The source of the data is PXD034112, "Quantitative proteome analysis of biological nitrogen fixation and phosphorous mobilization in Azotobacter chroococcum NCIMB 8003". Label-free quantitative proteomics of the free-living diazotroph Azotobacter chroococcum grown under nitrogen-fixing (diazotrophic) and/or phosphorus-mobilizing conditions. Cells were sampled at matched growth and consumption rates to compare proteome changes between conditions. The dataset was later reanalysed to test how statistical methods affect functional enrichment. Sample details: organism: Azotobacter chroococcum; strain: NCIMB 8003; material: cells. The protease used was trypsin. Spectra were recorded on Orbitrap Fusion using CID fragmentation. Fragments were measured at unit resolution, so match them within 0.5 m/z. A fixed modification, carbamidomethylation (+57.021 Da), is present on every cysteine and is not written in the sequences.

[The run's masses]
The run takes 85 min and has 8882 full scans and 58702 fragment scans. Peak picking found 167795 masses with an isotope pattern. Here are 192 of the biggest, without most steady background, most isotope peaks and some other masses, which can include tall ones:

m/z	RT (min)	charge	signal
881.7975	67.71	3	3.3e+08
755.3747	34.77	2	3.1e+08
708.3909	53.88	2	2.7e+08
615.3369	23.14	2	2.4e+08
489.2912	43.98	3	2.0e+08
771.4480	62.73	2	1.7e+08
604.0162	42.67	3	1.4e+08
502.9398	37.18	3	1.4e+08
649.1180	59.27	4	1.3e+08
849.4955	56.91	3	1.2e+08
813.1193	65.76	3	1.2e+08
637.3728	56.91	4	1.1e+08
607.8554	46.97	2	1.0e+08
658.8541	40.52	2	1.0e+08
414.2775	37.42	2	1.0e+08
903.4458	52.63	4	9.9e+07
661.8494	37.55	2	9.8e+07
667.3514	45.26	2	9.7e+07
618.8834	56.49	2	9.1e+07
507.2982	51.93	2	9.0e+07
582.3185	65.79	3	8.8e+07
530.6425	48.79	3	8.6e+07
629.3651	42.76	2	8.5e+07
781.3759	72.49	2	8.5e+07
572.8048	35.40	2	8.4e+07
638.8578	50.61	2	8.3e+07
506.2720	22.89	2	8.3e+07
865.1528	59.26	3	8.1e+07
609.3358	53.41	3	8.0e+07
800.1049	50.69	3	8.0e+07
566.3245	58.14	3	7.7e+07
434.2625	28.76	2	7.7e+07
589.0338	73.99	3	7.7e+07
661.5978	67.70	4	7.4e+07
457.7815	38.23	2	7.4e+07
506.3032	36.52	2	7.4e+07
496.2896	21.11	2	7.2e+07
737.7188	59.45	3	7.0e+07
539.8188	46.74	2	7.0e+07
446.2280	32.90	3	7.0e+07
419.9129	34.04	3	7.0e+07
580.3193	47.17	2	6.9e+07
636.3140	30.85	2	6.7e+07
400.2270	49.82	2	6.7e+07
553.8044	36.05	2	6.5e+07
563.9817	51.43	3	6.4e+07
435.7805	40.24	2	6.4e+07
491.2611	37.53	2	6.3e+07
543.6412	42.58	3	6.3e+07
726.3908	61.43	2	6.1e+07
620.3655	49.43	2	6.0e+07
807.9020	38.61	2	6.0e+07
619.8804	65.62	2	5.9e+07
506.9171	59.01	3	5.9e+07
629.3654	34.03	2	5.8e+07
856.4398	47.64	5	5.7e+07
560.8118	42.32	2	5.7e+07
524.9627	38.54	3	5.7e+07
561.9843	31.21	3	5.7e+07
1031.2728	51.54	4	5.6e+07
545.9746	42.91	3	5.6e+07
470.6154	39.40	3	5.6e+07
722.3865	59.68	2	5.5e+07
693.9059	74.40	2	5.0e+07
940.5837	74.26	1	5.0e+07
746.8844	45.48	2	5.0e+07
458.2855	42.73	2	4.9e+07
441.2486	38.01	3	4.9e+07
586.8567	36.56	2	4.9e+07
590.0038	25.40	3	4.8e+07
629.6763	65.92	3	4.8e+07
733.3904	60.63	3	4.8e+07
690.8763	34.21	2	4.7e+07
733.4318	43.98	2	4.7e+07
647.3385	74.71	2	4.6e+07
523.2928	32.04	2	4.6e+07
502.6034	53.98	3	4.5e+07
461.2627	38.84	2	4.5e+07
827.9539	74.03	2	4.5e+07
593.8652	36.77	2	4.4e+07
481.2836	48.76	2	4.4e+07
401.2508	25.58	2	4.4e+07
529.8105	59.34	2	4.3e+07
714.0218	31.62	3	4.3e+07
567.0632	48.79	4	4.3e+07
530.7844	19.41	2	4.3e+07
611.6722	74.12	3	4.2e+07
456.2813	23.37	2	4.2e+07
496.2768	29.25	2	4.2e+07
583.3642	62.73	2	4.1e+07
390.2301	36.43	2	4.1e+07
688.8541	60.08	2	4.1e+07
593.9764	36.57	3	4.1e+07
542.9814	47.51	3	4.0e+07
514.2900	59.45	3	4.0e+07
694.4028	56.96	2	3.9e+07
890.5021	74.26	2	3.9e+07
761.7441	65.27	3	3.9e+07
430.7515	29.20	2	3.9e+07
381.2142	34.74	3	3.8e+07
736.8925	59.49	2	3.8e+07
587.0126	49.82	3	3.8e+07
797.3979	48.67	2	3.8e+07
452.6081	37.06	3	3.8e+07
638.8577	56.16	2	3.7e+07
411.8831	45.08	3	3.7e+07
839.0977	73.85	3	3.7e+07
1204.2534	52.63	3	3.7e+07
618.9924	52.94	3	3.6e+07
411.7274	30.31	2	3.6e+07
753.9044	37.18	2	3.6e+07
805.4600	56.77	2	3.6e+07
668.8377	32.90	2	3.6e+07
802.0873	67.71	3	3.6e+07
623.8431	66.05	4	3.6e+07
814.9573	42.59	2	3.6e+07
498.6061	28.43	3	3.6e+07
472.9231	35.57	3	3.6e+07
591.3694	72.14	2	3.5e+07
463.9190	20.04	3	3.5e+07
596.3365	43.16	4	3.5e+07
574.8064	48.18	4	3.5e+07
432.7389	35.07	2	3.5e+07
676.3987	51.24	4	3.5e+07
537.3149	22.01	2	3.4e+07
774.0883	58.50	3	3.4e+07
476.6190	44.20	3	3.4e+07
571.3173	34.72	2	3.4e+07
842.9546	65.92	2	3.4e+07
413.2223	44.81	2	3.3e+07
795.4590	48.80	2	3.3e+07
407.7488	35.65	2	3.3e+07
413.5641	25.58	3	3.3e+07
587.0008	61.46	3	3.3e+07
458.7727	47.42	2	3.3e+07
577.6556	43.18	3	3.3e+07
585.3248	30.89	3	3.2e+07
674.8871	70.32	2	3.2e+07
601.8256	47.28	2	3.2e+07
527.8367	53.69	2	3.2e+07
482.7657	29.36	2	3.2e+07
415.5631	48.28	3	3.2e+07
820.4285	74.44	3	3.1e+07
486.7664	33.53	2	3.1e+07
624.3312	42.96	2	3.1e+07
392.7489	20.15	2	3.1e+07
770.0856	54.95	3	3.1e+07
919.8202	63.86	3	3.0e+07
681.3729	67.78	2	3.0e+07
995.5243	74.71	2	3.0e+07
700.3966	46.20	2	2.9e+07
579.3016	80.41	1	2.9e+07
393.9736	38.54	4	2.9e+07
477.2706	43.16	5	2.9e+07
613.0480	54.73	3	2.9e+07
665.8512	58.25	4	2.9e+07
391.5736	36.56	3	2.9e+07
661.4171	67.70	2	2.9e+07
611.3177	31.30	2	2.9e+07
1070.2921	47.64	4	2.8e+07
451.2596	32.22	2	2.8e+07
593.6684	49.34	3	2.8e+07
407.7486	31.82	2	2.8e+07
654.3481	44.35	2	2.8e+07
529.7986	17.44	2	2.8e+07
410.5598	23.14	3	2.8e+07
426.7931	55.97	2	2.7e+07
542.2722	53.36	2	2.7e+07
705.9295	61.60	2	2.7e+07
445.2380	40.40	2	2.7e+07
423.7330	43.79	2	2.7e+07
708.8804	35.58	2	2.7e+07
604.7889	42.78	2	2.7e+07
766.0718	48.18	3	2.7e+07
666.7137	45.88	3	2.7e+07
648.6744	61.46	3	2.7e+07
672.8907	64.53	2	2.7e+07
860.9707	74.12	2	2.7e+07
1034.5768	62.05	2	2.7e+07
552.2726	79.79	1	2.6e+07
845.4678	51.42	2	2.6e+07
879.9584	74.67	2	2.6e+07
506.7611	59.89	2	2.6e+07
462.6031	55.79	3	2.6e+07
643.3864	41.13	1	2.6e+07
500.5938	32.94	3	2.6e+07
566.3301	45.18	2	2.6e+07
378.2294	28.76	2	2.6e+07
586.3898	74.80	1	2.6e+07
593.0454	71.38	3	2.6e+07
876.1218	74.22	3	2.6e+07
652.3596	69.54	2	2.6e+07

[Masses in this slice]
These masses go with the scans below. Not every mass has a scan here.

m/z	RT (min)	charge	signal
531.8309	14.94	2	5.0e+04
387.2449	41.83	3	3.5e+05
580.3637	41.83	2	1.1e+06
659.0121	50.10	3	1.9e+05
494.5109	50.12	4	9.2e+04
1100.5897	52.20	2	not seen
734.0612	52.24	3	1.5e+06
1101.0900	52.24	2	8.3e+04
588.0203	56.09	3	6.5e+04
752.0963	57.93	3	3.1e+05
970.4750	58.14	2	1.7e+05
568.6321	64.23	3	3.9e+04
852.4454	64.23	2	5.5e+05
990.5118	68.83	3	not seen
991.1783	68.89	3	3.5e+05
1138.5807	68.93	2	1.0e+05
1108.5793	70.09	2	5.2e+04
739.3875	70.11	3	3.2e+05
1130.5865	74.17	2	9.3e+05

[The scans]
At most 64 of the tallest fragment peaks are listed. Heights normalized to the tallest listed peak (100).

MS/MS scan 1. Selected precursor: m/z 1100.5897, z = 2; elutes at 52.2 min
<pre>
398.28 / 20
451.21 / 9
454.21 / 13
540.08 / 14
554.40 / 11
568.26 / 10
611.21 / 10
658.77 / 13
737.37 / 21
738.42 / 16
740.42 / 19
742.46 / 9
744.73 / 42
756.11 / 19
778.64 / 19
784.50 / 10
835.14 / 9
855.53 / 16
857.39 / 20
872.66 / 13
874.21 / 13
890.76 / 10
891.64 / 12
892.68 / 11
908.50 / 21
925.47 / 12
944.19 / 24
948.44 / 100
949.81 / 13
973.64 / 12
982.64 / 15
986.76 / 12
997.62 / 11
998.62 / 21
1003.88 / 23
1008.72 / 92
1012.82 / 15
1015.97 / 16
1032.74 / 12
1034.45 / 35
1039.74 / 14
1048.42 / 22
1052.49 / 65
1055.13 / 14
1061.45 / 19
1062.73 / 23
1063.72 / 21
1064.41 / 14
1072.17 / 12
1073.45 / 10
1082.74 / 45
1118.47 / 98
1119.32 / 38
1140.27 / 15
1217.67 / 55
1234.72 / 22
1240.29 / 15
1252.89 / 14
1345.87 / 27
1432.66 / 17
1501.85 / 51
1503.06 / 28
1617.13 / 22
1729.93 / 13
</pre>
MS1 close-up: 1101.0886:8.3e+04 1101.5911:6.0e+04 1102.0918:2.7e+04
Assigned peaks: {"737.37": "y6", "855.53": "b10", "891.64": "y8", "908.50": "y19^2", "948.44": "y9", "1008.72": "y21^2", "1061.45": "y10", "1082.74": "b12", "1118.47": "y11", "1119.32": "y11 isotope", "1217.67": "y12", "1234.72": "b14-H2O", "1252.89": "b14", "1345.87": "y13", "1501.85": "y15"}
Suggested sequence: ALAEAGADGVKVGIGPGSICTTR, probability 0.99

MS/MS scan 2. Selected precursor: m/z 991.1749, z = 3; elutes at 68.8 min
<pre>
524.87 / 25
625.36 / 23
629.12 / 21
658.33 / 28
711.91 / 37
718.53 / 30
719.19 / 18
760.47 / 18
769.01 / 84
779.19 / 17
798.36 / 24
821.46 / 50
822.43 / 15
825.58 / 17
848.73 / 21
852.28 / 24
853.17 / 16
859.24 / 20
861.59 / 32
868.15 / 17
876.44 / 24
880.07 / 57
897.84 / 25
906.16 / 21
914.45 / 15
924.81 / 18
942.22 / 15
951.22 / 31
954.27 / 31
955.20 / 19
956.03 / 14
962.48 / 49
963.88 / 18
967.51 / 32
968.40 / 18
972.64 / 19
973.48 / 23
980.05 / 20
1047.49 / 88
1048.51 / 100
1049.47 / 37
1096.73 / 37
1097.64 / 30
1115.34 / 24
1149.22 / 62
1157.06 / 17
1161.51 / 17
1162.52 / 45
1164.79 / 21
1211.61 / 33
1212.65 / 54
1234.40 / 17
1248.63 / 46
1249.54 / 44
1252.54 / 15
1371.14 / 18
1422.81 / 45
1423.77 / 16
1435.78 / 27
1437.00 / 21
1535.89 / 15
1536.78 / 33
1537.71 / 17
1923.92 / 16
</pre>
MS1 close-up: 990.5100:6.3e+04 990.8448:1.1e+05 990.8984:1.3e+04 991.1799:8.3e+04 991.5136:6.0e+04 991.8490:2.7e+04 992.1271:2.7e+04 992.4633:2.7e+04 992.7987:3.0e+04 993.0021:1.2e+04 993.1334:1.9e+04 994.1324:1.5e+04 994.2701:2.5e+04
Assigned peaks: {"625.36": "y11^2", "658.33": "y6", "711.91": "b12^2", "718.53": "y12^2", "821.46": "y7", "822.43": "y7 isotope", "861.59": "b14^2", "962.48": "b16^2", "967.51": "b8", "968.40": "b8 isotope", "1047.49": "y9", "1096.73": "b9", "1097.64": "b9 isotope", "1157.06": "b19^2", "1162.52": "y10", "1211.61": "b10", "1249.54": "y11", "1422.81": "b12", "1423.77": "b12 isotope", "1435.78": "y12", "1535.89": "b13", "1923.92": "b16"}
Suggested sequence: LIEVNRELEDPNIWSN(deam)PEYAQNLGR picked at isotope +1, probability 0.80 or LIEVN(deam)RELEDPNIWSNPEYAQNLGR picked at isotope +1, probability 0.05

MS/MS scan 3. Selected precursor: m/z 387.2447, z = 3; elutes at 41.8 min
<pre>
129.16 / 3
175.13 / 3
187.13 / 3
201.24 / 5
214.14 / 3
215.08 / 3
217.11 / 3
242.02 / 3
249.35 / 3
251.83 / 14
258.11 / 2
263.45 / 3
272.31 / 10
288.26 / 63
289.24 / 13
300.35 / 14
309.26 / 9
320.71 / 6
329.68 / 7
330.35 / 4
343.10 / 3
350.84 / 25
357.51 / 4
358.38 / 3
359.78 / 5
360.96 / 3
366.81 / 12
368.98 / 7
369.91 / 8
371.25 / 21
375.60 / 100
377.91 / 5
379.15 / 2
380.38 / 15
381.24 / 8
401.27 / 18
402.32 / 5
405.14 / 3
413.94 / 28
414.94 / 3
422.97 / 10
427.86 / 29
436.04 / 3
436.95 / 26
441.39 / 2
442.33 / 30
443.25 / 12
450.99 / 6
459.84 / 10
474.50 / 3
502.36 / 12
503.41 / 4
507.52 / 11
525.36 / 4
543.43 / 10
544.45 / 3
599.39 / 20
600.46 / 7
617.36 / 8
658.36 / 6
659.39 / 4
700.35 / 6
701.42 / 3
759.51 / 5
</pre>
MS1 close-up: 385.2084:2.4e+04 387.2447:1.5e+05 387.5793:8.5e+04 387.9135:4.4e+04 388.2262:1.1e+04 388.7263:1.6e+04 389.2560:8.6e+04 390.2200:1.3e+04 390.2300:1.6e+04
Assigned peaks: {"175.13": "y1", "251.83": "y4^2", "272.31": "b5^2", "288.26": "y2", "300.35": "y5-H2O^2", "309.26": "y5^2", "329.68": "b6^2", "350.84": "y6-H2O^2", "359.78": "y6^2", "371.25": "b7-H2O^2", "380.38": "b7^2", "401.27": "y3", "402.32": "y3 isotope", "427.86": "b8-H2O^2", "436.95": "b8^2", "442.33": "b4", "443.25": "b4 isotope", "459.84": "y8^2", "502.36": "y4", "503.41": "y4 isotope", "507.52": "y9-H2O^2", "525.36": "b5-H2O", "543.43": "b5", "544.45": "b5 isotope", "599.39": "y5-H2O", "600.46": "y5-H2O isotope", "617.36": "y5", "658.36": "b6", "759.51": "b7"}
Suggested sequence: KITVTDTILR, probability 0.99

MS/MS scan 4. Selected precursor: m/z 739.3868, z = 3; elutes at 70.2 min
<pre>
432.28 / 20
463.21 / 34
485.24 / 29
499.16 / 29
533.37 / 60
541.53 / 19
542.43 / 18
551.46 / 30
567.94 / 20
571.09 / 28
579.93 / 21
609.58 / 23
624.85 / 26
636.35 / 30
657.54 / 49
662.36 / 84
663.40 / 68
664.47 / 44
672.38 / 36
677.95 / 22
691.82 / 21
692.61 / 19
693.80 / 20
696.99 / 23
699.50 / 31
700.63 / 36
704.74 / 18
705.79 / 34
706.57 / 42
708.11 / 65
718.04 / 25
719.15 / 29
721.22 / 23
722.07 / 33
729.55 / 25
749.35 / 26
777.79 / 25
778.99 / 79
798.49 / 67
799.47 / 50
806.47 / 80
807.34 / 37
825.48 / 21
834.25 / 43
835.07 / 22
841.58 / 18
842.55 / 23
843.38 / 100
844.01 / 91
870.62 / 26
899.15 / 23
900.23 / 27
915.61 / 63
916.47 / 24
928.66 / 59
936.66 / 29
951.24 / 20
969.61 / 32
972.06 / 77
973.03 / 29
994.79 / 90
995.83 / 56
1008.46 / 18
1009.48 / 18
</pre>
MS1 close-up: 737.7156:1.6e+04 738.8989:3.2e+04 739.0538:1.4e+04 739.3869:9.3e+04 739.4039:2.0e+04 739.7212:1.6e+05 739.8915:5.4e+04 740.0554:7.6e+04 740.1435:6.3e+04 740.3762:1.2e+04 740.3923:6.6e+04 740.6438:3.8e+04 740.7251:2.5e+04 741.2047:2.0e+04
Assigned peaks: {"533.37": "y5", "662.36": "y6", "699.50": "y13^2", "705.79": "b12^2", "749.35": "y7", "777.79": "y14^2 or b14^2", "806.47": "y8", "807.34": "y8 isotope", "834.25": "y15^2", "842.55": "b15^2", "915.61": "y16^2", "936.66": "b17^2", "951.24": "y17^2", "969.61": "y9", "994.79": "y18^2"}
Suggested sequence: LDSAYIRPLAFYGSEGMGLR, probability 0.99

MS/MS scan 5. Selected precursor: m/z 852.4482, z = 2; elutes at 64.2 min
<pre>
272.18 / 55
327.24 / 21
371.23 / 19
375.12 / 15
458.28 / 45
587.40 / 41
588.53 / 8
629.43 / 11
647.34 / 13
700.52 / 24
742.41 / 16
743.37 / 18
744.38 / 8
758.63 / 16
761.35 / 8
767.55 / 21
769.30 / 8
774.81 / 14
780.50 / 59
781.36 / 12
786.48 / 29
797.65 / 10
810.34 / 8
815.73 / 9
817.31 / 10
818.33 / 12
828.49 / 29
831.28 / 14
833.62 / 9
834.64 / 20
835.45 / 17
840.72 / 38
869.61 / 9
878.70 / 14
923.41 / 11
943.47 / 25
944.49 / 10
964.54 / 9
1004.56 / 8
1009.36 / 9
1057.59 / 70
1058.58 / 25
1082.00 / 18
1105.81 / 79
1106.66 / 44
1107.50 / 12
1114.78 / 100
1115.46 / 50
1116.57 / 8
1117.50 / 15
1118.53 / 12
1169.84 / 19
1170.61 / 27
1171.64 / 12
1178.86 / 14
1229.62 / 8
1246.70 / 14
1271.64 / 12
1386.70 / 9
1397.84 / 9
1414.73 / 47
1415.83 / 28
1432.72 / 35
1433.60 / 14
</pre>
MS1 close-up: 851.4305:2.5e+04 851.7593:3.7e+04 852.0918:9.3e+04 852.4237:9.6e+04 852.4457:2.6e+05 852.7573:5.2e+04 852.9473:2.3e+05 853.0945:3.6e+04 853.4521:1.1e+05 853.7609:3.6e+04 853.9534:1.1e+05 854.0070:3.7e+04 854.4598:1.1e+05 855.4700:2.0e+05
Assigned peaks: {"272.18": "y2", "371.23": "y3", "458.28": "y4", "587.40": "y5", "588.53": "y5 isotope", "629.43": "b6-H2O", "647.34": "b6", "700.52": "y6", "743.37": "b7-H2O", "761.35": "b7", "767.55": "y13^2", "810.34": "y7-H2O", "828.49": "y7", "943.47": "y8", "944.49": "y8 isotope", "1004.56": "b9", "1057.59": "y9", "1058.58": "y9 isotope", "1117.50": "b10", "1118.53": "b10 isotope", "1170.61": "y10", "1171.64": "y10 isotope", "1229.62": "b11-NH3", "1246.70": "b11", "1271.64": "y11", "1386.70": "y12", "1414.73": "b13-H2O", "1415.83": "b13-H2O isotope", "1432.72": "b13", "1433.60": "b13 isotope"}
Suggested sequence: VAFDTLNDQLESVPR, probability 0.95

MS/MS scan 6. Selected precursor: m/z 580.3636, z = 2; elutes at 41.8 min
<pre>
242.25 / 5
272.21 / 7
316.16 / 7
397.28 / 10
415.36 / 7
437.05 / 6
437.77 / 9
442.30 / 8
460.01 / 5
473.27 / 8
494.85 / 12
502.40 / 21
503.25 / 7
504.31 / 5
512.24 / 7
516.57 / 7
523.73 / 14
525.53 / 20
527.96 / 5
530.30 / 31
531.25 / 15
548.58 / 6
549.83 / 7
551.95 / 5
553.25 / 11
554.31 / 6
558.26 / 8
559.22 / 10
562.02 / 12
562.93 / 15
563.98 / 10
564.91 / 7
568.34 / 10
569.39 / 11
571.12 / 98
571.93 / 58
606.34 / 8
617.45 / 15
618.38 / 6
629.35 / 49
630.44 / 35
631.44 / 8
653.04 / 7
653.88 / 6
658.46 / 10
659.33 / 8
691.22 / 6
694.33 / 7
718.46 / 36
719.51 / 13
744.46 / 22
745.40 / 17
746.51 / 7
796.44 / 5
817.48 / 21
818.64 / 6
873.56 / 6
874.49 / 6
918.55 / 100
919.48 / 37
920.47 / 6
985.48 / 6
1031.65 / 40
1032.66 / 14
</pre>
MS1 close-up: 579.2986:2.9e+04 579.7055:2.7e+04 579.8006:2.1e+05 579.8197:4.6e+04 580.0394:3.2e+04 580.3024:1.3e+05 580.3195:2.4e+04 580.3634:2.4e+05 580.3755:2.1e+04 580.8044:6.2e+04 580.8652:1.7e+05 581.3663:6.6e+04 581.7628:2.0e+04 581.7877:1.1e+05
The same neutral mass as scan 3, at another charge and at about the same time. Shared peaks include that scan's b4, b6, y4 and y5.
Assigned peaks: {"242.25": "b2", "442.30": "b4", "502.40": "y4", "503.25": "y4 isotope", "571.12": "p-H2O^2", "617.45": "y5", "618.38": "y5 isotope", "658.46": "b6", "718.46": "y6", "719.51": "y6 isotope", "817.48": "y7", "818.64": "y7 isotope", "918.55": "y8", "919.48": "y8 isotope", "1031.65": "y9", "1032.66": "y9 isotope"}
Suggested sequence: KITVTDTILR, probability 0.99

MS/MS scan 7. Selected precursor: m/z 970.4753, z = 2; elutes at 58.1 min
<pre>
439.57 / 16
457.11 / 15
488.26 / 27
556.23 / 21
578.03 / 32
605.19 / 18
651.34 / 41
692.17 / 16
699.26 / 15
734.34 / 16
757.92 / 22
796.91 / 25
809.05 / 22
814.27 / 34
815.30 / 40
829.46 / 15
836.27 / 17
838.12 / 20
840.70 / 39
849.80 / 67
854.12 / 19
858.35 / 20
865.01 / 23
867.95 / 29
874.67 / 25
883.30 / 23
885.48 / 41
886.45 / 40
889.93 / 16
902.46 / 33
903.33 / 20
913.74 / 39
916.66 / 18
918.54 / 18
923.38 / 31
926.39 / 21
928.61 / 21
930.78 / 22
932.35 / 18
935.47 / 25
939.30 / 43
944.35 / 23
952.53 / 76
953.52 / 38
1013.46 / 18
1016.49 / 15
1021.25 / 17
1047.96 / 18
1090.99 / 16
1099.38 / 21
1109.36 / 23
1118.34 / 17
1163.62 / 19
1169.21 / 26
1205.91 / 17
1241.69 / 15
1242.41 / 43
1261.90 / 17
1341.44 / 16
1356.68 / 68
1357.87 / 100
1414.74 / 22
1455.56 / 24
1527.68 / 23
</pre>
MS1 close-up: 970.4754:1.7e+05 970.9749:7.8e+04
Assigned peaks: {"457.11": "a5", "488.26": "y4", "556.23": "a6", "651.34": "y5", "699.26": "b7", "814.27": "y6", "885.48": "y7", "1013.46": "y8", "1241.69": "y10", "1356.68": "y11", "1455.56": "y12"}
Suggested sequence: AQGDLVDNNQAYYELAR, probability 0.99

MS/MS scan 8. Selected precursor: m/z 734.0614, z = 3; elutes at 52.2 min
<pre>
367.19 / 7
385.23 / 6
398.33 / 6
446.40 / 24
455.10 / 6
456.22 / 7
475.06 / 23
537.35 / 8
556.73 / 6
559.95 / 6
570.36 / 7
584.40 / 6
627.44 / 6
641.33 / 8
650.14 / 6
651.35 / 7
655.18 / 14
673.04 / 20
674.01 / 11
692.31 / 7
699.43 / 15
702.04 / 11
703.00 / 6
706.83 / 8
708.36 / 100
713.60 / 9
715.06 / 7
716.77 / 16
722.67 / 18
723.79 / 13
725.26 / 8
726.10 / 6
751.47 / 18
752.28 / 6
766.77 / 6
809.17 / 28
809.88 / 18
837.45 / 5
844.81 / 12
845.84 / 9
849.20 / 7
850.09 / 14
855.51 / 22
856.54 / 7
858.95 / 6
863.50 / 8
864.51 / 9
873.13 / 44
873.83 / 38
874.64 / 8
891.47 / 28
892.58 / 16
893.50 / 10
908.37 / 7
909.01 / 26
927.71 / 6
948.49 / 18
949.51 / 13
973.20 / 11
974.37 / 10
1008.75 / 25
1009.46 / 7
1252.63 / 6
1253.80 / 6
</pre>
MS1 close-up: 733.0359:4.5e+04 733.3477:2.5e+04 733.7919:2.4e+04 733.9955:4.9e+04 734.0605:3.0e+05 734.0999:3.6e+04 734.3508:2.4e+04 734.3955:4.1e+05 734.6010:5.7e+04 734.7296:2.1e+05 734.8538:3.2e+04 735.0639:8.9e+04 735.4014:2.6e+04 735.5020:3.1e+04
The same neutral mass as scan 1, at another charge and at about the same time. The peaks in common include scan 1's b10, b14, y8, y9 and y21^2.
Assigned peaks: {"367.19": "b4-H2O", "385.23": "b4", "446.40": "y8^2", "456.22": "b5", "475.06": "y9^2", "537.35": "y4", "559.95": "y11^2", "570.36": "b13^2", "584.40": "b7", "699.43": "b8", "751.47": "y15^2", "809.17": "y16^2", "837.45": "b10-H2O", "844.81": "y17^2", "855.51": "b10", "856.54": "b10 isotope", "873.13": "y18^2", "891.47": "y8", "892.58": "y8 isotope", "948.49": "y9", "949.51": "y9 isotope", "973.20": "y20^2", "1008.75": "y21^2", "1252.63": "b14", "1253.80": "b14 isotope"}
Suggested sequence: ALAEAGADGVKVGIGPGSICTTR, probability 0.99

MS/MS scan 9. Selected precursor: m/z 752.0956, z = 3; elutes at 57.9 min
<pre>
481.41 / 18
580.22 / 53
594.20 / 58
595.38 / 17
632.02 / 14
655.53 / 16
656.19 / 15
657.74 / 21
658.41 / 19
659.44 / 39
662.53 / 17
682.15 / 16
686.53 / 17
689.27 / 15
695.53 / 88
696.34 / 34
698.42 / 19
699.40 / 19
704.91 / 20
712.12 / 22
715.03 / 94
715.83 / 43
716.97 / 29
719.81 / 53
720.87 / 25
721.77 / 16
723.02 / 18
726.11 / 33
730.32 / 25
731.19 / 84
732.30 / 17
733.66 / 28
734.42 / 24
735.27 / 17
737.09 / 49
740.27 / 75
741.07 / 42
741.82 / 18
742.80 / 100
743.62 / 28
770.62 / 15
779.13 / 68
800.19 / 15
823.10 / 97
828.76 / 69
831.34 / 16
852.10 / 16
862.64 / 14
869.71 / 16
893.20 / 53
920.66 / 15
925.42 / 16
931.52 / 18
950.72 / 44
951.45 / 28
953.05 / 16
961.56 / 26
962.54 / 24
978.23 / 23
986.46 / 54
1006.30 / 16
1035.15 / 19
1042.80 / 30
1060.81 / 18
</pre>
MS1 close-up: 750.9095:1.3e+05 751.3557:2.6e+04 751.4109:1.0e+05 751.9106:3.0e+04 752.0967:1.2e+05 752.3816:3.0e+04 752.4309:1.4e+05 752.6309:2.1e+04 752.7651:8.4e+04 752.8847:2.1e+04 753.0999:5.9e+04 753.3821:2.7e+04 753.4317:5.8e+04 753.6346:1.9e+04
Assigned peaks: {"580.22": "y10^2", "695.53": "y19^3", "698.42": "b7", "715.03": "y13^2", "779.13": "y14^2", "828.76": "y15^2", "862.64": "y7", "893.20": "y16^2", "950.72": "y17^2", "961.56": "y8", "986.46": "y18^2", "1006.30": "b19^2", "1042.80": "y19^2", "1060.81": "y9"}
Suggested sequence: GILADEVKPGDVVVIRYEGPK, probability 0.99

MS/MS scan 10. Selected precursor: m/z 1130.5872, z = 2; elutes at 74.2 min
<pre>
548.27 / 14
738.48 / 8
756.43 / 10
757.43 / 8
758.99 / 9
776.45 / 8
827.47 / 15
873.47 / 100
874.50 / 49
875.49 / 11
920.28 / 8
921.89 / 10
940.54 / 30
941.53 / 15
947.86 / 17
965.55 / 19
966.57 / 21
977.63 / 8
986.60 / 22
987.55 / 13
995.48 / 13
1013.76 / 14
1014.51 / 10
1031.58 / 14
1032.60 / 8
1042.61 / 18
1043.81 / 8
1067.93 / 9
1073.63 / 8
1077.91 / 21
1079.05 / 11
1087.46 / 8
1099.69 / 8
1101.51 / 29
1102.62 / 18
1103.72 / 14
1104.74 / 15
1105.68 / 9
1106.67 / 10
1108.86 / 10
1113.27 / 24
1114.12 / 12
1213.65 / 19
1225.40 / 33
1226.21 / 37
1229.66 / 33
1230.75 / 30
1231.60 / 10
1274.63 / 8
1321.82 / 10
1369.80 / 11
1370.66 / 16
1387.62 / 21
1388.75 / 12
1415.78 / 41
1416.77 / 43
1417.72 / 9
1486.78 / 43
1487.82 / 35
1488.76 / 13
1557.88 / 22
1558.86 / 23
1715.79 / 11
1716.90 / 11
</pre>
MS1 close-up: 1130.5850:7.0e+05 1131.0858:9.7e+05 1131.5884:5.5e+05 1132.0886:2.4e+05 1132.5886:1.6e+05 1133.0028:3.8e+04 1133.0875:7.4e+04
Assigned peaks: {"548.27": "y4", "756.43": "b9-H2O", "776.45": "y6", "827.47": "b10-H2O", "873.47": "y7", "874.50": "y7 isotope", "986.60": "y8", "987.55": "y8 isotope", "1031.58": "b11", "1032.60": "b11 isotope", "1101.51": "y9", "1102.62": "y9 isotope", "1229.66": "y10", "1230.75": "y10 isotope", "1274.63": "b13", "1369.80": "b14-H2O", "1370.66": "b14-NH3", "1387.62": "b14", "1388.75": "b14 isotope", "1415.78": "y11", "1416.77": "y11 isotope", "1486.78": "y12", "1487.82": "y12 isotope", "1557.88": "y13", "1558.86": "y13 isotope", "1715.79": "y15", "1716.90": "y15 isotope"}
Suggested sequence: VGSVTTGTAAWQDLPVEMIER, probability 0.99

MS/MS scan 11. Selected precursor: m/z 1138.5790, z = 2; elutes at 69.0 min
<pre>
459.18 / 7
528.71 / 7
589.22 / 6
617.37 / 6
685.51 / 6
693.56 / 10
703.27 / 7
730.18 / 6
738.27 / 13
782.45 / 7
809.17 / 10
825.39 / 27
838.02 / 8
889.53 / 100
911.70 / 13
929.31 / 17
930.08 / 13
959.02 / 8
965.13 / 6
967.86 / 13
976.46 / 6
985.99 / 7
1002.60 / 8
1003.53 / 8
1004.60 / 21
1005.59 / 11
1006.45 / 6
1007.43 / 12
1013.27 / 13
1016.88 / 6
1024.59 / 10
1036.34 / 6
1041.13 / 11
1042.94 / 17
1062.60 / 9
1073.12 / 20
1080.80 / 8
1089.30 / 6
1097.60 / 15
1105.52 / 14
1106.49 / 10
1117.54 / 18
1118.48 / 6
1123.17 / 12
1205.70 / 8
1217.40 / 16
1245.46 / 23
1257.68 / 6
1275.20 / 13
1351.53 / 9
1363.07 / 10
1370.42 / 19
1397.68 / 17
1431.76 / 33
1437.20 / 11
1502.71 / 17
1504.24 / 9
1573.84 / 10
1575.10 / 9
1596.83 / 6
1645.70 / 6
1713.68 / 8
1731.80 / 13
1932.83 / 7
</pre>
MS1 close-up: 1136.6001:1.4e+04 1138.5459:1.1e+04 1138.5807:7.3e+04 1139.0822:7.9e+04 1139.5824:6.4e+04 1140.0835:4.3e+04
Against scan 10, the neutral mass is about 15.98 Da heavier. Shifted by that mass: scan 10's y7 to 889.53, y8 to 1002.60, y9 to 1117.54, y10 to 1245.46, y11 to 1431.76.
Assigned peaks: {"685.51": "b8-H2O", "693.56": "y5", "703.27": "b8", "838.02": "y14^2", "889.53": "y7", "967.86": "y17^2", "1002.60": "y8", "1003.53": "a11", "1016.88": "y18^2", "1089.30": "y20^2", "1117.54": "y9", "1118.48": "y9 isotope", "1245.46": "y10", "1257.68": "b13-NH3", "1431.76": "y11", "1502.71": "y12", "1573.84": "y13", "1713.68": "y15-H2O", "1731.80": "y15"}
Suggested sequence: VGSVTTGTAAWQDLPVEM(ox)IER, probability 0.99

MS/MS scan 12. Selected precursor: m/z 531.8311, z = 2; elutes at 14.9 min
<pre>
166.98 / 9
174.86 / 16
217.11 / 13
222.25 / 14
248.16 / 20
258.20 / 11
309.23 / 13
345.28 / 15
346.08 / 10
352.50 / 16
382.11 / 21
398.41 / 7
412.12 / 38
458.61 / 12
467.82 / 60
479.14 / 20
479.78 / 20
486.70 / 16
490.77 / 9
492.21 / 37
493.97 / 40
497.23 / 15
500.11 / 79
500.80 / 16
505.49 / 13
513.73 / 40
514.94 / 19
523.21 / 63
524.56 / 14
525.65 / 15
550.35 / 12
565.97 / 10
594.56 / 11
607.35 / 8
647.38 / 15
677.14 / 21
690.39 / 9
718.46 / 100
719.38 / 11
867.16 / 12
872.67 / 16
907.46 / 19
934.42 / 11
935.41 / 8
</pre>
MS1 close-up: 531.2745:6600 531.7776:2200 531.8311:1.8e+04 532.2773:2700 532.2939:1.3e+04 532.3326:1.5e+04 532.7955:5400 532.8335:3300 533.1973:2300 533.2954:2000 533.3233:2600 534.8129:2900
Assigned peaks: {"248.16": "y2", "345.28": "y3", "382.11": "b3", "398.41": "y4-H2O", "467.82": "y9^2", "479.14": "b4", "523.21": "p-H2O^2", "550.35": "b5", "647.38": "b6", "718.46": "b7", "719.38": "b7 isotope", "934.42": "y9", "935.41": "y9 isotope"}
Suggested sequence: KPRPAPAPTK, probability 0.99

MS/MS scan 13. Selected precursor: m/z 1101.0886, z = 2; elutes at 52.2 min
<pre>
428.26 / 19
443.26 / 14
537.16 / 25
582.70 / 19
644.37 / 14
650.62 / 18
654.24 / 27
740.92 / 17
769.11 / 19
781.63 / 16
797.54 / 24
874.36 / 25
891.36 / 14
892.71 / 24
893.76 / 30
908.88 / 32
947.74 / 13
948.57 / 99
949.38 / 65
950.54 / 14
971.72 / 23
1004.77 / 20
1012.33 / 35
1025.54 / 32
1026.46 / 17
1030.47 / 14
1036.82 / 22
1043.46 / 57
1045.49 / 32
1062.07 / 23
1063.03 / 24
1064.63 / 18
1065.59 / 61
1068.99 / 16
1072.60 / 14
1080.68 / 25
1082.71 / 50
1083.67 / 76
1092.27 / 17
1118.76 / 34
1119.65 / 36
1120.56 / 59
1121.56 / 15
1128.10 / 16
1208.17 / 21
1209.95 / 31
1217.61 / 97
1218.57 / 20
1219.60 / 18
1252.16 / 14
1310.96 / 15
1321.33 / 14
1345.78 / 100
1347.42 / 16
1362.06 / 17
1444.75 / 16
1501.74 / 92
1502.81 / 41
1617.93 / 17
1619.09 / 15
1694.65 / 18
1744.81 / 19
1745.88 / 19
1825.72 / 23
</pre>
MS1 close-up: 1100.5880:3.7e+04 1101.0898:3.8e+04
Assigned peaks: {"428.26": "a5", "537.16": "y4", "650.62": "y5", "874.36": "y8-NH3", "891.36": "y8", "908.88": "y19^2", "948.57": "y9", "949.38": "y9 isotope", "1064.63": "b12-H2O", "1082.71": "b12", "1118.76": "y11", "1217.61": "y12", "1218.57": "y12 isotope", "1345.78": "y13", "1444.75": "y14", "1501.74": "y15", "1502.81": "y15 isotope", "1744.81": "y18", "1745.88": "y18 isotope"}
Suggested sequence: ALAEAGADGVKVGIGPGSICTTR picked at isotope +1, probability 0.99

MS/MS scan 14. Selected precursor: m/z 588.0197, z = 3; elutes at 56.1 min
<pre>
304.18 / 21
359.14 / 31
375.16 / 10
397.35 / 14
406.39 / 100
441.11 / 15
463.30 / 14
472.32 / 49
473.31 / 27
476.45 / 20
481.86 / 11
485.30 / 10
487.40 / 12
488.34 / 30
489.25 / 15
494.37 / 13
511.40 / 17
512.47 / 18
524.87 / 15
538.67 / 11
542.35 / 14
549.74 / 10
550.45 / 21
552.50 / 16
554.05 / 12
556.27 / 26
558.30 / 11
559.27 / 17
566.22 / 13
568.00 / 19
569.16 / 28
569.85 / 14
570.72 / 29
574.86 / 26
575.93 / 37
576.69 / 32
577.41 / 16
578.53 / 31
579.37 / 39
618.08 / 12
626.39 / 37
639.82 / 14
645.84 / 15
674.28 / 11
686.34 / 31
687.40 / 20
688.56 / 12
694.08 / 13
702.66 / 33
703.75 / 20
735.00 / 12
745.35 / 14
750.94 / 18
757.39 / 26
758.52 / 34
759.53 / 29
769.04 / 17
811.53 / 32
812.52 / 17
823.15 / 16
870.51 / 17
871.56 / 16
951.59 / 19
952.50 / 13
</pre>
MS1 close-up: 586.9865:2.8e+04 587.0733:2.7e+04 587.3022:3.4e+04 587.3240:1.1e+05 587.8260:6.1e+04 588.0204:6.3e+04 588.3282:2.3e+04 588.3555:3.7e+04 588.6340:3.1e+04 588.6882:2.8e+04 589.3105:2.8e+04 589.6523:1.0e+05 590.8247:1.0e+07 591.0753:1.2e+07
Assigned peaks: {"359.14": "y3", "406.39": "y7^2", "463.30": "y8^2", "472.32": "y4", "476.45": "b10^2", "494.37": "b5-NH3", "511.40": "b5", "524.87": "b11^2", "569.16": "y11^2", "626.39": "b6 or y12^2", "645.84": "b13^2", "702.66": "b14^2", "811.53": "y7", "812.52": "y7 isotope", "951.59": "b10", "952.50": "b10 isotope"}
Suggested sequence: KAIVVDPGGNPELILAR, probability 0.99

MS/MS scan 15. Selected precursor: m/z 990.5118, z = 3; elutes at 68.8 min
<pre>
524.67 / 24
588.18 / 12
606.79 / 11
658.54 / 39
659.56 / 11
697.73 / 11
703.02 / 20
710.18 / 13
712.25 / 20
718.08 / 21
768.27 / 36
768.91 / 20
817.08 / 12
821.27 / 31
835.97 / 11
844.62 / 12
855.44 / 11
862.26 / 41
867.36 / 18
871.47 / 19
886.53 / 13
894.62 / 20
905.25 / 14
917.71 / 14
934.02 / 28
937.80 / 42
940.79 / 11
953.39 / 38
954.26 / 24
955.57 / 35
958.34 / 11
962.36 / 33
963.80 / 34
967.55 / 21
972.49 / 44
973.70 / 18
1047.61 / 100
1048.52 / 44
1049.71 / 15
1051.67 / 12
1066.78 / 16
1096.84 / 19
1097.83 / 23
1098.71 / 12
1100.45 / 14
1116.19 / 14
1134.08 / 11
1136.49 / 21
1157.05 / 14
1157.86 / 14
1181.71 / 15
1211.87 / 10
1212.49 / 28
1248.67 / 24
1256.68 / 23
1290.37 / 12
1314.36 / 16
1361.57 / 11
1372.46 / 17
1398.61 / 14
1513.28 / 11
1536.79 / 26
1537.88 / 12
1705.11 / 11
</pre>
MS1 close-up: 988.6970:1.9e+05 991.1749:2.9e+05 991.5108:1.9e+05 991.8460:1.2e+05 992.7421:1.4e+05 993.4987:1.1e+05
Assigned peaks: {"658.54": "y6", "659.56": "y6 isotope", "703.02": "b12-H2O^2", "712.25": "b12^2", "718.08": "y12^2", "768.27": "b13^2", "821.27": "y7", "905.25": "b15^2", "937.80": "y16^2", "962.36": "b16^2", "967.55": "b8", "1047.61": "y9", "1048.52": "y9 isotope", "1096.84": "b9", "1157.05": "b19^2", "1211.87": "b10", "1248.67": "y11", "1372.46": "y23^2", "1398.61": "b24^2"}
Suggested sequence: LIEVNRELEDPNIWSNPEYAQNLGR, probability 0.99

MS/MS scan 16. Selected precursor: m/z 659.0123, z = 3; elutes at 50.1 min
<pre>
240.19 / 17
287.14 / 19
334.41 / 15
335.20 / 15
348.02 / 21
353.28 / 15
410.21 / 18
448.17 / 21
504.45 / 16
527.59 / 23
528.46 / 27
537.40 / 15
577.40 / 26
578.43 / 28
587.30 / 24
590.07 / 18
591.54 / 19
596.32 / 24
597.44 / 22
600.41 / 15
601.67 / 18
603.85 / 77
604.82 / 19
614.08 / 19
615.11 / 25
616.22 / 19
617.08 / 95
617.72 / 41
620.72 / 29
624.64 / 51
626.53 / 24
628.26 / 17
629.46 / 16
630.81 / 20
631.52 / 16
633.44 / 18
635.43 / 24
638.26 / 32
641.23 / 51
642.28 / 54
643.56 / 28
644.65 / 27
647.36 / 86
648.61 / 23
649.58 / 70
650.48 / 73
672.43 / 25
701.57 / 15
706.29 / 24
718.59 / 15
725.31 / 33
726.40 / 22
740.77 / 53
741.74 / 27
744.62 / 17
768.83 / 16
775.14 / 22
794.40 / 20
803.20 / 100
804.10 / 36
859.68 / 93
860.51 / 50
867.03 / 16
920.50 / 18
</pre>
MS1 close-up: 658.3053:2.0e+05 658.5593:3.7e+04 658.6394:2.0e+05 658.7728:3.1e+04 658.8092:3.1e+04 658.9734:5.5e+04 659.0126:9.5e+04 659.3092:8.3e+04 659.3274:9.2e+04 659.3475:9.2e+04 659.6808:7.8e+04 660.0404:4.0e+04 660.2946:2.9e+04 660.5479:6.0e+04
Assigned peaks: {"240.19": "b2-H2O", "335.20": "y2", "410.21": "b4-H2O or y6^2", "448.17": "y3", "504.45": "y8^2", "577.40": "y4", "596.32": "b5-H2O", "617.08": "y10^2", "635.43": "b11^2", "706.29": "y5", "803.20": "y13^2", "859.68": "y14^2"}
Suggested sequence: EKLGWEPKTSLEELCR, probability 0.99

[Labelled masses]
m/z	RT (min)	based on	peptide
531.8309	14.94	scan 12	KPRPAPAPTK
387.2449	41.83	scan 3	KITVTDTILR
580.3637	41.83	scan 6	KITVTDTILR
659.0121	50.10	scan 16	EKLGWEPKTSLEELCR
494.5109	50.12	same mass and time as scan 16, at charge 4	EKLGWEPKTSLEELCR
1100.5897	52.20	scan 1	ALAEAGADGVKVGIGPGSICTTR
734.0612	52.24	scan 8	ALAEAGADGVKVGIGPGSICTTR
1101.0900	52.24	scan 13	ALAEAGADGVKVGIGPGSICTTR picked at isotope +1
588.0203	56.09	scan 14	KAIVVDPGGNPELILAR
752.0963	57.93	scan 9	GILADEVKPGDVVVIRYEGPK
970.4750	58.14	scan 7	AQGDLVDNNQAYYELAR
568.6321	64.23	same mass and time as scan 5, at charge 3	VAFDTLNDQLESVPR
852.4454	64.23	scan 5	VAFDTLNDQLESVPR
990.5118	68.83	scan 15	LIEVNRELEDPNIWSNPEYAQNLGR
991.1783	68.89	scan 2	LIEVNRELEDPNIWSN(deam)PEYAQNLGR picked at isotope +1 (uncertain)
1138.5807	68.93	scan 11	VGSVTTGTAAWQDLPVEM(ox)IER
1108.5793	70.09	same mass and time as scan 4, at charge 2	LDSAYIRPLAFYGSEGMGLR
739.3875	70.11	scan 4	LDSAYIRPLAFYGSEGMGLR
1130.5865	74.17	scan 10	VGSVTTGTAAWQDLPVEMIER